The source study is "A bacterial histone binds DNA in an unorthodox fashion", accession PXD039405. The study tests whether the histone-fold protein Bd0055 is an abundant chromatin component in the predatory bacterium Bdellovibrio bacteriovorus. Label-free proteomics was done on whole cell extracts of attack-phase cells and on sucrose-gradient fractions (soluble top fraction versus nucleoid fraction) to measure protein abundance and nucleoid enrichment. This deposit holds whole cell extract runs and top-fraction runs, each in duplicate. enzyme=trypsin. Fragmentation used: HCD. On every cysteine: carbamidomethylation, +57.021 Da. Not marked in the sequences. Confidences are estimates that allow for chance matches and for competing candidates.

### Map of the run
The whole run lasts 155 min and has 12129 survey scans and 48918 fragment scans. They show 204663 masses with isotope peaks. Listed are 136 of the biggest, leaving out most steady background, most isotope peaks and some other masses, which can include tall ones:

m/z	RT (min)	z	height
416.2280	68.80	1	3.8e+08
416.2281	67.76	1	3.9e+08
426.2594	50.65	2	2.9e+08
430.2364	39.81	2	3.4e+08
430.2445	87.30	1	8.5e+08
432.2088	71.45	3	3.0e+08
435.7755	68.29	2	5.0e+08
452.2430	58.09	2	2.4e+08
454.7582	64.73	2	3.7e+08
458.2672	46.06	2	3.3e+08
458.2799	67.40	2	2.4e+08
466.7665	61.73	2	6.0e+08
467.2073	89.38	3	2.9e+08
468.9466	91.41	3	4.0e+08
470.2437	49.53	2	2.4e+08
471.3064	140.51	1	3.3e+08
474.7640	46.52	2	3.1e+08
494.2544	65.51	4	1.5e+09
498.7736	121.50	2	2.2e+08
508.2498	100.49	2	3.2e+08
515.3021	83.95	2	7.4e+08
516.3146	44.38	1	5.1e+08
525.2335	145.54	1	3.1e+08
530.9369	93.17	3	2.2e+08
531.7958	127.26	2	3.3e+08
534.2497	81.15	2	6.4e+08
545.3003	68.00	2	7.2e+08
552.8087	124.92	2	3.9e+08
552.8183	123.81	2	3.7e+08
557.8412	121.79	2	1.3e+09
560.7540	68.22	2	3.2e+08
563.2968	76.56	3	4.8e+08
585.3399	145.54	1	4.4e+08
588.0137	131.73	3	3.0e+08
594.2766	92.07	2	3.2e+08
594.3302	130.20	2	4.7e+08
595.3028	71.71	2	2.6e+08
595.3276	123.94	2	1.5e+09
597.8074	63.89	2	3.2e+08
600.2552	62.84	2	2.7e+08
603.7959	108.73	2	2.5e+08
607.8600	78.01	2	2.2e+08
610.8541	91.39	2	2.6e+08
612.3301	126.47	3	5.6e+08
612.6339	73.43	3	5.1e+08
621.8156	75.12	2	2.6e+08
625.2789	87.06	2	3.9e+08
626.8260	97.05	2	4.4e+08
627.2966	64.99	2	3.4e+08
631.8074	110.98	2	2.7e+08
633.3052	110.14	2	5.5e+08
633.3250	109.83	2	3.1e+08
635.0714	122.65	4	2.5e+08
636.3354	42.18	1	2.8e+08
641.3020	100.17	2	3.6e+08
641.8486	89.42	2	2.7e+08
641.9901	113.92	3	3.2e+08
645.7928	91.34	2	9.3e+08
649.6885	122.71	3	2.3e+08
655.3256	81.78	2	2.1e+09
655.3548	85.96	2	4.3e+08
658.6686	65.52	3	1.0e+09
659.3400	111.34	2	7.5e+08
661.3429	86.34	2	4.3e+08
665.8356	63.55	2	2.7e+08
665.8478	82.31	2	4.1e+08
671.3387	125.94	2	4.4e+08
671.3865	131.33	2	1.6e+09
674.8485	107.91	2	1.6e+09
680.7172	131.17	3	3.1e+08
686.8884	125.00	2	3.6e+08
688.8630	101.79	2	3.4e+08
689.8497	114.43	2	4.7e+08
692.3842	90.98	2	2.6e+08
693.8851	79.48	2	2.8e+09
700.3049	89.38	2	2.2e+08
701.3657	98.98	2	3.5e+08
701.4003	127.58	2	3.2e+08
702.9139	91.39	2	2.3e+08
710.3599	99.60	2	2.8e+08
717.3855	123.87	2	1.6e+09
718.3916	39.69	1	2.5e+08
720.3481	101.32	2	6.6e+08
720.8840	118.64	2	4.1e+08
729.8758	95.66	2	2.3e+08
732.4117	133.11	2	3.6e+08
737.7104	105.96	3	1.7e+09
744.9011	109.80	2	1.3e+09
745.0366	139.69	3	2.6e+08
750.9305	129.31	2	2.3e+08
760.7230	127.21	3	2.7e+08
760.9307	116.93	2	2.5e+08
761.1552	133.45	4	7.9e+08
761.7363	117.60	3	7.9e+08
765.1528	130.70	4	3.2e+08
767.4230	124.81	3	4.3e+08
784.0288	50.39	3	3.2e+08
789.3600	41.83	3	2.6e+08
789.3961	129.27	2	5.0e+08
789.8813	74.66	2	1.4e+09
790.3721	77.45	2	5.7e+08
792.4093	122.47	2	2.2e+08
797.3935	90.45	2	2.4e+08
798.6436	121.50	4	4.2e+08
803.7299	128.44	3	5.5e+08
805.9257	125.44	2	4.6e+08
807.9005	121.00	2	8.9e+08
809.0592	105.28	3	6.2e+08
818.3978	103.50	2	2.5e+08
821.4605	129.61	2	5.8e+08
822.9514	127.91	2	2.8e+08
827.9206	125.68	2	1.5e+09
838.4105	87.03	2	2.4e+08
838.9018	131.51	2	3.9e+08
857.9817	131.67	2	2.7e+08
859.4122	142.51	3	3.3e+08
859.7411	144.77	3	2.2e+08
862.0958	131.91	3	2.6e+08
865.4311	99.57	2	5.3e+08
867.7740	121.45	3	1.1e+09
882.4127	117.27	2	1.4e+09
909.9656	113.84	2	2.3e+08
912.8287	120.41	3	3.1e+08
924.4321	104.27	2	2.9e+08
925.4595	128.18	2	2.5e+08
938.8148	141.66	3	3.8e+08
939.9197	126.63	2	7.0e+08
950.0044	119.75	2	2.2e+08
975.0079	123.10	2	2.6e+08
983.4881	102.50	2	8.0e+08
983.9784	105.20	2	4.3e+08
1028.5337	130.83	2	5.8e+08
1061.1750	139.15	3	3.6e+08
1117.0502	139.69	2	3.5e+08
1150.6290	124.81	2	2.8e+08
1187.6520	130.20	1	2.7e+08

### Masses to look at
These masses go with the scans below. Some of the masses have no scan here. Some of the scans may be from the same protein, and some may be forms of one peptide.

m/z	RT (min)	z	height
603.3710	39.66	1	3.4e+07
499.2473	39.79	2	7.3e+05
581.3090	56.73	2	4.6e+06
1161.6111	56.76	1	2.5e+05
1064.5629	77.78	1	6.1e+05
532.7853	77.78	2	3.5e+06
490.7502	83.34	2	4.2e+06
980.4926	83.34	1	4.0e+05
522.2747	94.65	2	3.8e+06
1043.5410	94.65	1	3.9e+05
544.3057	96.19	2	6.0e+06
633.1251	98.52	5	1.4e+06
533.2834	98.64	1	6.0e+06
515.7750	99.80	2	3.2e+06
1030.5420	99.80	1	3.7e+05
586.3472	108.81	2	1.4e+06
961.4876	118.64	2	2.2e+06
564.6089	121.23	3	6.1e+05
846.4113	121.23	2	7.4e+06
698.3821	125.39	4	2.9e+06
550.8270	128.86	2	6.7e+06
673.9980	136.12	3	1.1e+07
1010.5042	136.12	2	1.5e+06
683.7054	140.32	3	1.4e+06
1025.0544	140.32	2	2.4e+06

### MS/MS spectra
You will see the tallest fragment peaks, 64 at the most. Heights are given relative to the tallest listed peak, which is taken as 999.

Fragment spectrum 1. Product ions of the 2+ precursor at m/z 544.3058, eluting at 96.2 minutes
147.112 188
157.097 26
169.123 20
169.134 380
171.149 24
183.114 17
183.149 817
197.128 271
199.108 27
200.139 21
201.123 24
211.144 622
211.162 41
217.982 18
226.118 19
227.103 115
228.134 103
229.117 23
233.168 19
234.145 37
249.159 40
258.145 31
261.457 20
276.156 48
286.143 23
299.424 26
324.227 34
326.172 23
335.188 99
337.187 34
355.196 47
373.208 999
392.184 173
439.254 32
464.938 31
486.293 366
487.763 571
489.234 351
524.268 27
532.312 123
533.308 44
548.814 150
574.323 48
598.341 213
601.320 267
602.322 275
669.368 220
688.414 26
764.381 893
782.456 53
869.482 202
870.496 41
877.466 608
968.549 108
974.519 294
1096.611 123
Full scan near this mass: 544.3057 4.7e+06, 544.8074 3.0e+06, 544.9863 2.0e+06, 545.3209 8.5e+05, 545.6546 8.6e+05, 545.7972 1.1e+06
Proposed peptide: LPLYDLPEK (firm, 99%)
Source protein: Chemotaxis protein (cheW, Q6MQA0)
Ions assigned:
147.11  y1+
276.16  y2+
373.21  y3+
486.29  y4+
601.32  y5+
764.38  y6+
877.47  y7+
974.52  y8+
487.76  y8++
211.14  b2+
324.23  b3+
602.32  b5+
258.15  y2-H2O+
355.20  y3-H2O+
183.15  a2+
574.32  a5+
199.11  PE-CO internal
201.12  DL-CO internal
227.10  PE internal
229.12  DL internal
326.17  DLP internal
392.18  LYD internal
489.23  PLYD internal
Probably co-isolated: AGLPVVGAVSIHGGLASK (3+, m/z 544.99): y2+ 234.15, y6+ 532.31, y7+ 669.37, y8+ 782.46, y9+ 869.48, y10+ 968.55, y12+ 1096.61

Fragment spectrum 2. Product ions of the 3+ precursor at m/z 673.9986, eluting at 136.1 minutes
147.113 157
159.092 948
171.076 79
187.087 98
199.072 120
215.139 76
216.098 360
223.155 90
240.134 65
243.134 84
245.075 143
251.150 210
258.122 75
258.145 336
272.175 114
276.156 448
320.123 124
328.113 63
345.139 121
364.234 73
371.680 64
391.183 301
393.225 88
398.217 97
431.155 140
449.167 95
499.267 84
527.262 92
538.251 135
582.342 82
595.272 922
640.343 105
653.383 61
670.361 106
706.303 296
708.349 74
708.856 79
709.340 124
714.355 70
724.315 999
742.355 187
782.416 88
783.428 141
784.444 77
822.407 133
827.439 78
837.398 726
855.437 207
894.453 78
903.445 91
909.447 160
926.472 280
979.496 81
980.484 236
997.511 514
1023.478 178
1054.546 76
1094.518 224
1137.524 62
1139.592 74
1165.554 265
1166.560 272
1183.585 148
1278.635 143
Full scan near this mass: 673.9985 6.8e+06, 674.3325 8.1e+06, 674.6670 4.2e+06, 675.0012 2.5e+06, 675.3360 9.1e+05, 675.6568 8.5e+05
Proposed peptide: TNEFLHLAAWLEGFDEK (firm, 99%)
Source protein: Chemotaxis protein (cheW, Q6MQA0)
Ions assigned:
147.11  y1+
276.16  y2+
391.18  y3+
538.25  y4+
595.27  y5+
724.32  y6+
837.40  y7+
1023.48  y8+
1094.52  y9+
1165.55  y10+
1278.64  y11+
708.35  y12++
216.10  b2+
345.14  b3+
742.36  b6+
371.68  b6++
855.44  b7+
926.47  b8+
997.51  b9+
1183.59  b10+
258.15  y2-H2O+
187.09  y3-H2O++
706.30  y6-H2O+
199.07  b2-NH3+
328.11  b3-NH3+
909.45  b8-NH3+
979.50  b9-H2O+
980.48  b9-NH3+
1166.56  b10-NH3+
714.36  a6+
827.44  a7+
215.14  LE-CO internal
223.16  LH-CO internal
243.13  LE internal
245.08  DE internal
251.15  LH internal
258.12  AW internal
320.12  GFD internal
364.23  LHL internal
393.23  HLAA internal
398.22  FLH internal
449.17  EGFD internal
527.26  EFLH internal
159.09  Imm-W
708.86  y12++ iso1

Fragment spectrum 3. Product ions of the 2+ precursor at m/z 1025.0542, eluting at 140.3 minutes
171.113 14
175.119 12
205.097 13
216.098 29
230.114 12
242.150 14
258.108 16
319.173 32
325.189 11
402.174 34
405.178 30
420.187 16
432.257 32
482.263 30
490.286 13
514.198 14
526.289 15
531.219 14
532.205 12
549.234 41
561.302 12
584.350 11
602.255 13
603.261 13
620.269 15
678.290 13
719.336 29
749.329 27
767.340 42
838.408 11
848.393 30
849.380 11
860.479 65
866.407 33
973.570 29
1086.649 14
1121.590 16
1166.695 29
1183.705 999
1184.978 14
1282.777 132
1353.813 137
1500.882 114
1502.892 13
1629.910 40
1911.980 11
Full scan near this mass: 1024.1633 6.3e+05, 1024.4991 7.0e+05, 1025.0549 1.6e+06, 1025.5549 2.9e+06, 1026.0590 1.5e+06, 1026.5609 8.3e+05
Proposed peptide: FGSQEFAVPILSVIEISGR (firm, 99%)
Source protein: Chemotaxis protein (cheW, Q6MQA0)
Ions assigned:
175.12  y1+
319.17  y3+
432.26  y4+
561.30  y5+
860.48  y8+
973.57  y9+
1086.65  y10+
1183.71  y11+
1282.78  y12+
1353.81  y13+
1500.88  y14+
1629.91  y15+
205.10  b2+
420.19  b4+
549.23  b5+
767.34  b7+
866.41  b8+
1166.70  y11-NH3+
402.17  b4-H2O+
531.22  b5-H2O+
532.21  b5-NH3+
678.29  b6-H2O+
749.33  b7-H2O+
848.39  b8-H2O+
849.38  b8-NH3+
838.41  a8+
171.11  AV internal
216.10  SQ internal
230.11  QE-CO internal
258.11  QE internal
405.18  QEF internal

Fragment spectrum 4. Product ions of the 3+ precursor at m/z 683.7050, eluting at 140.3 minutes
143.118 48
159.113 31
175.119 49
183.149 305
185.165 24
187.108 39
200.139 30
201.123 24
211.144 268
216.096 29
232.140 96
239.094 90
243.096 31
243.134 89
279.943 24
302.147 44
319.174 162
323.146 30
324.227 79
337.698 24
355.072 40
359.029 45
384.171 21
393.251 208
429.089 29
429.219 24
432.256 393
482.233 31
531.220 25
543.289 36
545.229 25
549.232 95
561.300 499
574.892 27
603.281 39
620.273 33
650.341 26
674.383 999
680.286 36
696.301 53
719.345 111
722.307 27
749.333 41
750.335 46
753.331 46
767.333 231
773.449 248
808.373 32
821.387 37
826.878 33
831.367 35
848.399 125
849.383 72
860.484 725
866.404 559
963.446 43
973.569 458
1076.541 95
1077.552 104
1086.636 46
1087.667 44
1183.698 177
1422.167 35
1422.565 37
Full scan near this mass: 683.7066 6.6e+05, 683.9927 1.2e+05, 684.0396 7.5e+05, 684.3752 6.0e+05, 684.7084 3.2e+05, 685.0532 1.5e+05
Same neutral mass as scan 3, at another charge and at about the same time. The peaks in common include scan 3's y1+, y3+, y4+, y5+, y8+, y9+, y10+ and y11+.
Proposed peptide: FGSQEFAVPILSVIEISGR (firm, 99%)
Source protein: Chemotaxis protein (cheW, Q6MQA0)
Ions assigned:
175.12  y1+
232.14  y2+
319.17  y3+
432.26  y4+
561.30  y5+
674.38  y6+
337.70  y6++
773.45  y7+
860.48  y8+
973.57  y9+
1086.64  y10+
1183.70  y11+
549.23  b5+
696.30  b6+
767.33  b7+
866.40  b8+
963.45  b9+
1076.54  b10+
302.15  y3-NH3+
543.29  y5-H2O+
531.22  b5-H2O+
749.33  b7-H2O+
848.40  b8-H2O+
849.38  b8-NH3+
159.11  SV-CO internal
183.15  PI-CO internal
187.11  SV internal
201.12  LS internal
211.14  PI internal
216.10  SQ internal
243.13  IE internal
324.23  PIL internal
1077.55  b10+ iso1

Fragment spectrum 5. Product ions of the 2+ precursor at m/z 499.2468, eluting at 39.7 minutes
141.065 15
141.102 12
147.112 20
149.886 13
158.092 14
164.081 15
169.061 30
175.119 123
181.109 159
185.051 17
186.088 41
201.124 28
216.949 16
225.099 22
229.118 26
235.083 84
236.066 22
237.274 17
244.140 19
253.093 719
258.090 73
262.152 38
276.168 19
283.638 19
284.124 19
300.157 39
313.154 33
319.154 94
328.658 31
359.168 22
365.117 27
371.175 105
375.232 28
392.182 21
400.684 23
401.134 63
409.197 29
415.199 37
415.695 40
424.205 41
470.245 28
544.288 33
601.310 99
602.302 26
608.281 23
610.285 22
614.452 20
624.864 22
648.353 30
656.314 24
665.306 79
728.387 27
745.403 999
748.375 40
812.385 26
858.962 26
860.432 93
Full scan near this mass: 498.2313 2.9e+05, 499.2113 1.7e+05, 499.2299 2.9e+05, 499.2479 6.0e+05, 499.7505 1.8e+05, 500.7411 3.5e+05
Proposed peptide: HDPCIVTR (firm, 99%)
Source protein: Chorismate synthase (aroC, Q6MHP7)
Ions assigned:
175.12  y1+
276.17  y2+
375.23  y3+
648.35  y5+
745.40  y6+
860.43  y7+
253.09  b2+
158.09  y1-NH3+
235.08  b2-H2O+
225.10  a2+
201.12  VT internal
258.09  PC internal
371.18  PCI internal
470.25  PCIV internal

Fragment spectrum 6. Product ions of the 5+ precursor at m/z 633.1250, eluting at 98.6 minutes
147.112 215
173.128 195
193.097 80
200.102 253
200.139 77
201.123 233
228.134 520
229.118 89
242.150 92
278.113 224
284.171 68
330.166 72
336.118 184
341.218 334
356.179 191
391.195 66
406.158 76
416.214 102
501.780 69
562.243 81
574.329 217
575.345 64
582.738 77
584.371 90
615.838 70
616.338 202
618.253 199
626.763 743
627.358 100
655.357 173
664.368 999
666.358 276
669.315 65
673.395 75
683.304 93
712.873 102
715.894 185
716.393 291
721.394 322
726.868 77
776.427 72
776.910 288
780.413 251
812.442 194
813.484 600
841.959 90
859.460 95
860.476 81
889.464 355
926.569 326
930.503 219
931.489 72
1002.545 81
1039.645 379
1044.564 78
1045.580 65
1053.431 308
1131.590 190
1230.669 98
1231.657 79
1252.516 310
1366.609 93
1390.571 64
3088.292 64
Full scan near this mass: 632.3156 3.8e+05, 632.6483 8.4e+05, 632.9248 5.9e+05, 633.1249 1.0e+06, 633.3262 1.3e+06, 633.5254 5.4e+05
Proposed peptide: AQDNGESHGGVAEILIQNPPAHLGQPVFHK with an M+1 precursor (good, 90%)
Source protein: Chorismate synthase (aroC, Q6MHP7)
Ions assigned:
147.11  y1+
284.17  y2+
627.36  y5+
812.44  y7+
1230.67  y11+
615.84  y11++
664.37  y12++
721.39  y13++
841.96  y15++
200.10  b2+
562.24  b12++
1252.52  b13+
626.76  b13++
683.30  b14++
712.87  y13-NH3++
776.91  y14-NH3++
618.25  b13-NH3++
228.13  GVA internal
616.34  y11++ iso1

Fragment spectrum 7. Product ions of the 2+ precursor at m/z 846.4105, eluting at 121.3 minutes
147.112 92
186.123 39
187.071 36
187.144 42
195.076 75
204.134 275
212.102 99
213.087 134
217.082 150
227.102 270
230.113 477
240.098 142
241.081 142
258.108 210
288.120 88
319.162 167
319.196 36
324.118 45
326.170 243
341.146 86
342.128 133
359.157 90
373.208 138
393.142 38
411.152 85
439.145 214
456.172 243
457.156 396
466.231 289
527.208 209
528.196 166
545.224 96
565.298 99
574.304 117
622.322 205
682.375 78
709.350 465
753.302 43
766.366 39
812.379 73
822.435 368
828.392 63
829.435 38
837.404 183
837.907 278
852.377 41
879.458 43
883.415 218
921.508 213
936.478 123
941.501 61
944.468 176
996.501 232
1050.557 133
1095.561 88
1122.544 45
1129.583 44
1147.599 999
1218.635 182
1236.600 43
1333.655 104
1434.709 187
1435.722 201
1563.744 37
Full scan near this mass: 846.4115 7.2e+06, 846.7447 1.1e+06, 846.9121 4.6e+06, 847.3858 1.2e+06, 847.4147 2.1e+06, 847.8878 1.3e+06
Proposed peptide: QETDAPEVLSGVFDGK (firm, 99%)
Source protein: Chorismate synthase (aroC, Q6MHP7)
Ions assigned:
147.11  y1+
204.13  y2+
319.16  y3+
466.23  y4+
565.30  y5+
622.32  y6+
709.35  y7+
822.44  y8+
921.51  y9+
1050.56  y10+
1147.60  y11+
574.30  y11++
1218.64  y12+
1333.66  y13+
1434.71  y14+
1563.74  y15+
258.11  b2+
359.16  b3+
545.22  b5+
186.12  y2-H2O+
1129.58  y11-H2O+
240.10  b2-H2O+
241.08  b2-NH3+
341.15  b3-H2O+
342.13  b3-NH3+
456.17  b4-H2O+
457.16  b4-NH3+
527.21  b5-H2O+
528.20  b5-NH3+
753.30  b7-H2O+
852.38  b8-H2O+
230.11  a2+
837.40  p-H2O++
187.07  DA internal
217.08  TD internal
227.10  PE internal
288.12  TDA internal
326.17  PEV internal
837.91  p-H2O++ iso1
1435.72  y14+ iso1

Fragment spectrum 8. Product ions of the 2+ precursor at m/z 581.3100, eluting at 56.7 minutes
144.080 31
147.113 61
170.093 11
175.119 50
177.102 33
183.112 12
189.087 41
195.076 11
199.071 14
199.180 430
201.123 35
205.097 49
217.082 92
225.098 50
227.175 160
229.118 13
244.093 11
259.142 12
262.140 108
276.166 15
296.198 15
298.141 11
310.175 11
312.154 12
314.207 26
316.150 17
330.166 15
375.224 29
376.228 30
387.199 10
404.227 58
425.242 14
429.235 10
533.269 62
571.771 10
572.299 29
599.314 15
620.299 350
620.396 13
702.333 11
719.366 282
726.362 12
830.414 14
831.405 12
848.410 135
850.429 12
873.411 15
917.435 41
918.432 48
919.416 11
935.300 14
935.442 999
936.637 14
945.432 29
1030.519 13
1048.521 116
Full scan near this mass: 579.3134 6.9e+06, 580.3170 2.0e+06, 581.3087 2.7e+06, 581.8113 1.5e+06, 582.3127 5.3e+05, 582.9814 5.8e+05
Proposed peptide: ILSEVSEQTR (firm, 99%)
Source protein: Chemotaxis protein (cheW, Q6MQA0)
Ions assigned:
175.12  y1+
276.17  y2+
404.23  y3+
533.27  y4+
620.30  y5+
719.37  y6+
848.41  y7+
935.44  y8+
1048.52  y9+
227.18  b2+
314.21  b3+
259.14  y2-NH3+
387.20  y3-NH3+
917.44  y8-H2O+
1030.52  y9-H2O+
296.20  b3-H2O+
425.24  b4-H2O+
199.18  a2+
572.30  p-H2O++
183.11  LS-H2O internal
189.09  SE-CO internal
199.07  SE-H2O internal
201.12  LS internal
217.08  SE internal
229.12  EV internal
298.14  SEV-H2O internal
312.15  LSE-H2O internal
316.15  SEV internal
330.17  LSE internal
429.24  LSEV internal
918.43  y8-H2O+ iso1

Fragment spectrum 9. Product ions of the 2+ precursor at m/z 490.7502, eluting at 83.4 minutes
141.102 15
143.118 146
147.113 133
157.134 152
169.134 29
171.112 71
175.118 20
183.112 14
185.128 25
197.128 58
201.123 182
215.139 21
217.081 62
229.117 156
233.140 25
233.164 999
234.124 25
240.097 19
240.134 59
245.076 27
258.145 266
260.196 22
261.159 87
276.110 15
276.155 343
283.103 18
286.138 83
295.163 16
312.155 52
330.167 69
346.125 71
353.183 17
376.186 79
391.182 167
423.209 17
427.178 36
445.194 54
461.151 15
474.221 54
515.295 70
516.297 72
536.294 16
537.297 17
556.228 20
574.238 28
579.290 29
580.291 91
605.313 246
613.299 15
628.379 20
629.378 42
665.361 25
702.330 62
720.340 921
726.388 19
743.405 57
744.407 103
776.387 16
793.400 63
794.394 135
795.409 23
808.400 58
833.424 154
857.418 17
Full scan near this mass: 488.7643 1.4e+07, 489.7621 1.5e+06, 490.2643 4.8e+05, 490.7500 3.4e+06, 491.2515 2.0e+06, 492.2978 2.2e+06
Proposed peptide: FIDLTDEK (firm, 99%)
Source protein: Chemotaxis protein (cheW, Q6MQA0)
Ions assigned:
147.11  y1+
276.16  y2+
391.18  y3+
605.31  y5+
720.34  y6+
833.42  y7+
261.16  b2+
376.19  b3+
258.15  y2-H2O+
474.22  y4-H2O+
702.33  y6-H2O+
233.16  a2+
197.13  LT-H2O internal
201.12  ID-CO internal
215.14  LT internal
217.08  TD internal
229.12  ID internal
245.08  DE internal
312.16  DLT-H2O internal
330.17  DLT internal
346.13  TDE internal
445.19  DLTD internal

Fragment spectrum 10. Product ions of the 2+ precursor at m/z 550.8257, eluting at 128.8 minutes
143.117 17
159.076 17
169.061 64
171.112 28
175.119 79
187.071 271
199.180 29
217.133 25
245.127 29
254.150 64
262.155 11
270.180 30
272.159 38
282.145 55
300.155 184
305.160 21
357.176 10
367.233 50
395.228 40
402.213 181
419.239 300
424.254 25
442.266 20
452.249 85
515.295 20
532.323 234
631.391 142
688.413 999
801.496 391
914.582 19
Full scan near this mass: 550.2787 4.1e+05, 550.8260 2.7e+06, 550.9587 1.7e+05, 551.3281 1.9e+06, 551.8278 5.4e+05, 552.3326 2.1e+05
Proposed peptide: EGLLGVIPFR (firm, 99%)
Source protein: Chemotaxis protein (cheW, Q6MQA0)
Ions assigned:
175.12  y1+
419.24  y3+
532.32  y4+
631.39  y5+
688.41  y6+
801.50  y7+
914.58  y8+
187.07  b2+
300.16  b3+
305.16  y2-NH3+
402.21  y3-NH3+
515.30  y4-NH3+
169.06  b2-H2O+
282.15  b3-H2O+
395.23  b4-H2O+
452.25  b5-H2O+
159.08  a2+
272.16  a3+
143.12  GL-CO internal
171.11  GL internal
217.13  PF-CO internal
245.13  PF internal
270.18  LGV internal
367.23  GVIP internal

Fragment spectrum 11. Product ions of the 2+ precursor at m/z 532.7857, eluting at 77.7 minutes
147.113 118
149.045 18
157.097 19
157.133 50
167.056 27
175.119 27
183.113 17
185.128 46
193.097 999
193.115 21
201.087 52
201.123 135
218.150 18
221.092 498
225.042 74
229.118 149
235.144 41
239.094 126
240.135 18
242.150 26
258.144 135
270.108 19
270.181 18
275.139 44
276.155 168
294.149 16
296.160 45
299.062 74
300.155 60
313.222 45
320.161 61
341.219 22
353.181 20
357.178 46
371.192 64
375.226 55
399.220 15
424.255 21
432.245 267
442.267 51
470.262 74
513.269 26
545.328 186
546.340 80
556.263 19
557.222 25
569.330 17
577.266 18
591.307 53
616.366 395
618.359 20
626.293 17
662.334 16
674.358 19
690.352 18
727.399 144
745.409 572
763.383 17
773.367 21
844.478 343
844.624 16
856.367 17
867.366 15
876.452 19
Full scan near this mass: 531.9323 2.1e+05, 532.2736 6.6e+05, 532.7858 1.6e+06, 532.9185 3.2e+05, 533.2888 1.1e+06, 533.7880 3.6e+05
Proposed peptide: GYVEALGVEK (firm, 99%)
Source protein: Chemotaxis protein (cheW, Q6MQA0)
Ions assigned:
147.11  y1+
276.16  y2+
375.23  y3+
432.25  y4+
545.33  y5+
616.37  y6+
745.41  y7+
844.48  y8+
221.09  b2+
320.16  b3+
690.35  b7+
258.14  y2-H2O+
727.40  y7-H2O+
193.10  a2+
157.10  GV internal
157.13  AL-CO internal
185.13  AL internal
201.09  EA internal
201.12  VE-CO internal
229.12  VE internal
242.15  ALG internal
270.18  LGV internal
300.16  VEA internal
341.22  ALGV internal
371.19  EALG internal

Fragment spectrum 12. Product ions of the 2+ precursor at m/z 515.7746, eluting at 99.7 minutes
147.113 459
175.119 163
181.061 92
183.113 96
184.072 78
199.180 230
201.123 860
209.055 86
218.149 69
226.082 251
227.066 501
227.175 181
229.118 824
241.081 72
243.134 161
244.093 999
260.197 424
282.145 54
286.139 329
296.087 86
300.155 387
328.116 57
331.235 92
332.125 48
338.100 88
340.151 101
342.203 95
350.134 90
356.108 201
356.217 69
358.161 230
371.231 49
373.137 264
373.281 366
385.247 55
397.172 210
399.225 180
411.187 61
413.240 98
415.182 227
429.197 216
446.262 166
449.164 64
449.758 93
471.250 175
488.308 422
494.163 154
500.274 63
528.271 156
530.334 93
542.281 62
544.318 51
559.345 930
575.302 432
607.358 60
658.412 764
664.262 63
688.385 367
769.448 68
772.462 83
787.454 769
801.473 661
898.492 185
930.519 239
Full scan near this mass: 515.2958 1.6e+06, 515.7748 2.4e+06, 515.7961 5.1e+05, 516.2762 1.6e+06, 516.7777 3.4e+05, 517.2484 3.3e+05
Proposed peptide: DQEVADLLK (firm, 99%)
Source protein: Chorismate synthase (aroC, Q6MHP7)
Ions assigned:
147.11  y1+
260.20  y2+
373.28  y3+
488.31  y4+
559.35  y5+
658.41  y6+
787.45  y7+
244.09  b2+
373.14  b3+
769.45  y7-H2O+
898.49  y8-NH3+
226.08  b2-H2O+
227.07  b2-NH3+
356.11  b3-NH3+
199.18  LL-CO internal
227.18  LL internal
282.15  EVA-H2O internal
286.14  VAD internal
300.16  EVA internal
399.23  VADL internal
413.24  ADLL internal
415.18  EVAD internal
Probably co-isolated: VELIEDLAK (2+, m/z 515.30): y2+ 218.15, b2+ 229.12, y3+ 331.24, b3+ 342.20, y4+ 446.26, y5+ 575.30, y6+ 688.39, y7+ 801.47, y8+ 930.52

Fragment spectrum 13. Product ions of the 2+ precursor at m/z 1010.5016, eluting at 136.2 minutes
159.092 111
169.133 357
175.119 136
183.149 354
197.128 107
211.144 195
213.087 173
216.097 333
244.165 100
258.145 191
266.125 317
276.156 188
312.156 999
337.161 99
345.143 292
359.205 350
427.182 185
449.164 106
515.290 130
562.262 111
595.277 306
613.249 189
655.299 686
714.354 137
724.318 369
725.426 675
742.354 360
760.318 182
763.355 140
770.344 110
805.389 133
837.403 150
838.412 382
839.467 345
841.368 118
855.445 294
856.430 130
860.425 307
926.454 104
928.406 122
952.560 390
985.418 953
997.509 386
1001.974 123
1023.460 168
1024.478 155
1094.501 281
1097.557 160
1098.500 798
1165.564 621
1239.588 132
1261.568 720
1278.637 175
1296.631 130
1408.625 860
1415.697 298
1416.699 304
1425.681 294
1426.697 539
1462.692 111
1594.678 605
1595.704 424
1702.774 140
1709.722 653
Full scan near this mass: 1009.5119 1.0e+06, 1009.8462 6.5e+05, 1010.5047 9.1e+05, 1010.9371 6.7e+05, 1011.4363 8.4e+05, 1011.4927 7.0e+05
The same neutral mass as scan 2, at another charge and at about the same time. Recurring here: scan 2's y2+, y5+, y6+, y7+, y8+, y9+, y10+ and y11+.
Proposed peptide: TNEFLHLAAWLEGFDEK (good, 90%)
Source protein: Chemotaxis protein (cheW, Q6MQA0)
Ions assigned:
276.16  y2+
595.28  y5+
724.32  y6+
837.40  y7+
1023.46  y8+
1094.50  y9+
1165.56  y10+
1278.64  y11+
1415.70  y12+
838.41  y14++
216.10  b2+
345.14  b3+
742.35  b6+
855.45  b7+
997.51  b9+
258.15  y2-H2O+
714.35  a6+
1001.97  p-NH3++
159.09  Imm-W
1416.70  y12+ iso1

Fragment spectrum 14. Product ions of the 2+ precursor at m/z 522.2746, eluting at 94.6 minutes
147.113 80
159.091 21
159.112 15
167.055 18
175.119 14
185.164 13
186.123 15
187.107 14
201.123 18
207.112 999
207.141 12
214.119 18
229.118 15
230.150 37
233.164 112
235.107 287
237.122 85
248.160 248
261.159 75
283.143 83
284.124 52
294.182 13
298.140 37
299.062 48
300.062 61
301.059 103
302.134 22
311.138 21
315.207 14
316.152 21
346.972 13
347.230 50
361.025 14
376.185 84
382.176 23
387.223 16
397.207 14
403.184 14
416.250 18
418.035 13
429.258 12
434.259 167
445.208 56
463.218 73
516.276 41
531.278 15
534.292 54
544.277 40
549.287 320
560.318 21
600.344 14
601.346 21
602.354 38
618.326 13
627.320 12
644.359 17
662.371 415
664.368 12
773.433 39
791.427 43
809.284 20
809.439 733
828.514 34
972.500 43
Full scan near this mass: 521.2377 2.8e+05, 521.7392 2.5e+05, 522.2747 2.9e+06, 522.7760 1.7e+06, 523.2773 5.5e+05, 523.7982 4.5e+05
Proposed peptide: AYFLDSVTK (firm, 99%)
Source protein: Chemotaxis protein (cheW, Q6MQA0)
Ions assigned:
147.11  y1+
248.16  y2+
347.23  y3+
434.26  y4+
549.29  y5+
662.37  y6+
809.44  y7+
972.50  y8+
235.11  b2+
382.18  b3+
230.15  y2-H2O+
416.25  y4-H2O+
531.28  y5-H2O+
644.36  y6-H2O+
791.43  y7-H2O+
207.11  a2+
159.11  SV-CO internal
187.11  SV internal
201.12  VT internal
229.12  LD internal
233.16  FL-CO internal
261.16  FL internal
283.14  YF-CO internal
284.12  DSV-H2O internal
298.14  LDS-H2O internal
302.13  DSV internal
311.14  YF internal
316.15  LDS internal
376.19  FLD internal
403.18  DSVT internal
463.22  FLDS internal

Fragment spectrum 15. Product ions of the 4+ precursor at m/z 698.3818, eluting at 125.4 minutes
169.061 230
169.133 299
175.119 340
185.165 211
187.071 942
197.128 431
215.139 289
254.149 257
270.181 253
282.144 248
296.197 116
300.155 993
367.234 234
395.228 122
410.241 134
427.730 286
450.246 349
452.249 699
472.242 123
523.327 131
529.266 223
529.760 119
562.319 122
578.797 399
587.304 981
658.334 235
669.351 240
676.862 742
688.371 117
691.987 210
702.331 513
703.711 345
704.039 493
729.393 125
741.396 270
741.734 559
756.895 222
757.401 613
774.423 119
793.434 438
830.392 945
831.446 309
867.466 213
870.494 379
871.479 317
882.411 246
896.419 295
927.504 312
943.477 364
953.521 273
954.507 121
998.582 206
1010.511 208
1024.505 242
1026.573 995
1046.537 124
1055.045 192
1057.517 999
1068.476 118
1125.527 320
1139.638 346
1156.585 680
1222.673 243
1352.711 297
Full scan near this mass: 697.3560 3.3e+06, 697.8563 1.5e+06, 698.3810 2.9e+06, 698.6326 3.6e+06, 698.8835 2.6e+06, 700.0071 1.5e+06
Against scan 10, the neutral mass is about 1689.86 Da heavier. Recurring here: that scan's b2+, b3+ and y1+.
Proposed peptide: EGLLGVIPFRGEAVPVVNLQDHGFAR (firm, 99%)
Source protein: Chemotaxis protein (cheW, Q6MQA0)
Ions assigned:
175.12  y1+
450.25  y4+
587.30  y5+
702.33  y6+
830.39  y7+
943.48  y8+
472.24  y8++
1057.52  y9+
529.27  y9++
1156.59  y10+
578.80  y10++
1352.71  y12+
676.86  y12++
1055.05  y19++
703.71  y19+++
741.40  y20+++
774.42  y21+++
793.43  y22+++
187.07  b2+
300.16  b3+
1046.54  y19-NH3++
169.06  b2-H2O+
282.14  b3-H2O+
395.23  b4-H2O+
452.25  b5-H2O+
169.13  VP-CO internal
197.13  VP internal
270.18  LGV internal
296.20  VPV internal
367.23  GVIP internal
410.24  PVVN internal
523.33  PVVNL internal
658.33  PFRGEA internal
704.04  y19+++ iso1
741.73  y20+++ iso1

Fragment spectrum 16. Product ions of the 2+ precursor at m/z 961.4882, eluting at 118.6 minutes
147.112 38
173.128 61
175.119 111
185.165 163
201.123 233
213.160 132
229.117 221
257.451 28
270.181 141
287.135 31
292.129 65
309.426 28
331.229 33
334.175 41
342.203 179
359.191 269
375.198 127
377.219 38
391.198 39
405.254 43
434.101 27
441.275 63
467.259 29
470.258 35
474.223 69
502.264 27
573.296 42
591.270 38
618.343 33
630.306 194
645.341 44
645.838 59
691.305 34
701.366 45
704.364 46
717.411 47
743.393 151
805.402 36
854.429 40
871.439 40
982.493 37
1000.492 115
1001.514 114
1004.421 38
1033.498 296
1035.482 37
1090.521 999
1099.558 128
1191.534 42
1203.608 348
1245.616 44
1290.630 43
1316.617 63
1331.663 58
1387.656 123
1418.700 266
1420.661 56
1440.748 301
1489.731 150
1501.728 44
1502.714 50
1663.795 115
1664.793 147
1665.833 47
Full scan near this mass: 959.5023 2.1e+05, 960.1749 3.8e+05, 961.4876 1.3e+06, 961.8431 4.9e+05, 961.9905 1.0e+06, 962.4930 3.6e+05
Proposed peptide: VIGYASQIGPMTLTDAER (firm, 99%)
Source protein: Chorismate synthase (aroC, Q6MHP7)
Ions assigned:
175.12  y1+
375.20  y3+
591.27  y5+
704.36  y6+
805.40  y7+
1033.50  y9+
1090.52  y10+
1203.61  y11+
1331.66  y12+
1418.70  y13+
1489.73  y14+
213.16  b2+
270.18  b3+
287.14  y2-NH3+
701.37  b7-H2O+
1099.56  b11-H2O+
185.17  a2+
292.13  GYA internal
334.18  IGY internal

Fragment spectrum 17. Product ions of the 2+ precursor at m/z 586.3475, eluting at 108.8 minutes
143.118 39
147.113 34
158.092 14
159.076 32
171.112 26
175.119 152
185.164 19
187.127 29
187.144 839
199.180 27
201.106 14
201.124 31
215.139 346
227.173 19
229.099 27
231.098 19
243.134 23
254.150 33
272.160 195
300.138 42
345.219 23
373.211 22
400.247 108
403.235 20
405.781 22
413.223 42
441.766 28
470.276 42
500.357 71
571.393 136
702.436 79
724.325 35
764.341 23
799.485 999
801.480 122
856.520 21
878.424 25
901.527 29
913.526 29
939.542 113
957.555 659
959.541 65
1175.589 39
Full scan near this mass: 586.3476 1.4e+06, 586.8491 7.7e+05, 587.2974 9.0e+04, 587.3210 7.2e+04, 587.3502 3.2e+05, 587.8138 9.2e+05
Proposed peptide: TLGTPMAIIVR (firm, 99%)
Source protein: Chorismate synthase (aroC, Q6MHP7)
Ions assigned:
175.12  y1+
500.36  y4+
571.39  y5+
702.44  y6+
799.49  y7+
400.25  y7++
957.56  y9+
215.14  b2+
272.16  b3+
373.21  b4+
158.09  y1-NH3+
441.77  y8-H2O++
939.54  y9-H2O+
470.28  y9-H2O++
254.15  b3-H2O+
187.14  a2+
143.12  LG-CO internal
159.08  GT internal
171.11  LG internal
199.18  II-CO internal
201.11  PM-CO internal
227.17  II internal
229.10  PM internal
300.14  PMA internal
413.22  PMAI internal

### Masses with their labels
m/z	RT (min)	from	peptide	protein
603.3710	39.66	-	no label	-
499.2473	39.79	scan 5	HDPCIVTR	aroC
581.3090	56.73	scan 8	ILSEVSEQTR	cheW
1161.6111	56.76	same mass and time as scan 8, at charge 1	ILSEVSEQTR	cheW
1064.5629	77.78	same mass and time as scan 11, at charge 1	GYVEALGVEK	cheW
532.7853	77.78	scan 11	GYVEALGVEK	cheW
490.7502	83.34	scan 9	FIDLTDEK	cheW
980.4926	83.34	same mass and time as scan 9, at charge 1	FIDLTDEK	cheW
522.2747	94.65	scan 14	AYFLDSVTK	cheW
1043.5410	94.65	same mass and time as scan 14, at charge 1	AYFLDSVTK	cheW
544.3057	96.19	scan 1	LPLYDLPEK	cheW
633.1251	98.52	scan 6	AQDNGESHGGVAEILIQNPPAHLGQPVFHK with an M+1 precursor	aroC
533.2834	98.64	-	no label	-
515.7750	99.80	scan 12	DQEVADLLK	aroC
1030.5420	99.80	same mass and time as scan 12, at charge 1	DQEVADLLK	aroC
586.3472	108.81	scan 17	TLGTPMAIIVR	aroC
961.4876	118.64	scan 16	VIGYASQIGPMTLTDAER	aroC
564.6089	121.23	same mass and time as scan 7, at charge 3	QETDAPEVLSGVFDGK	aroC
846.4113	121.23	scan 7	QETDAPEVLSGVFDGK	aroC
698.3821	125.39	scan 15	EGLLGVIPFRGEAVPVVNLQDHGFAR	cheW
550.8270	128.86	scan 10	EGLLGVIPFR	cheW
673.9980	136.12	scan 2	TNEFLHLAAWLEGFDEK	cheW
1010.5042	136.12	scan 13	TNEFLHLAAWLEGFDEK	cheW
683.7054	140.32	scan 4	FGSQEFAVPILSVIEISGR	cheW
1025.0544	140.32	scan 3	FGSQEFAVPILSVIEISGR	cheW

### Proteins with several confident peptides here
- Scans 1, 2, 3, 4, 8, 9, 10, 11, 13, 14 and 15: 9 peptides of Chemotaxis protein (cheW, Q6MQA0). These scans cover residues 15-23, 28-35, 40-49, 57-73, 92-101, 128-155 and 157-182 of its 254 residues.
- Scans 5, 6, 7, 12, 16 and 17: 6 peptides of Chorismate synthase (aroC, Q6MHP7). These scans cover residues 63-89, 157-174, 194-202, 204-233 and 309-316 of its 341 residues.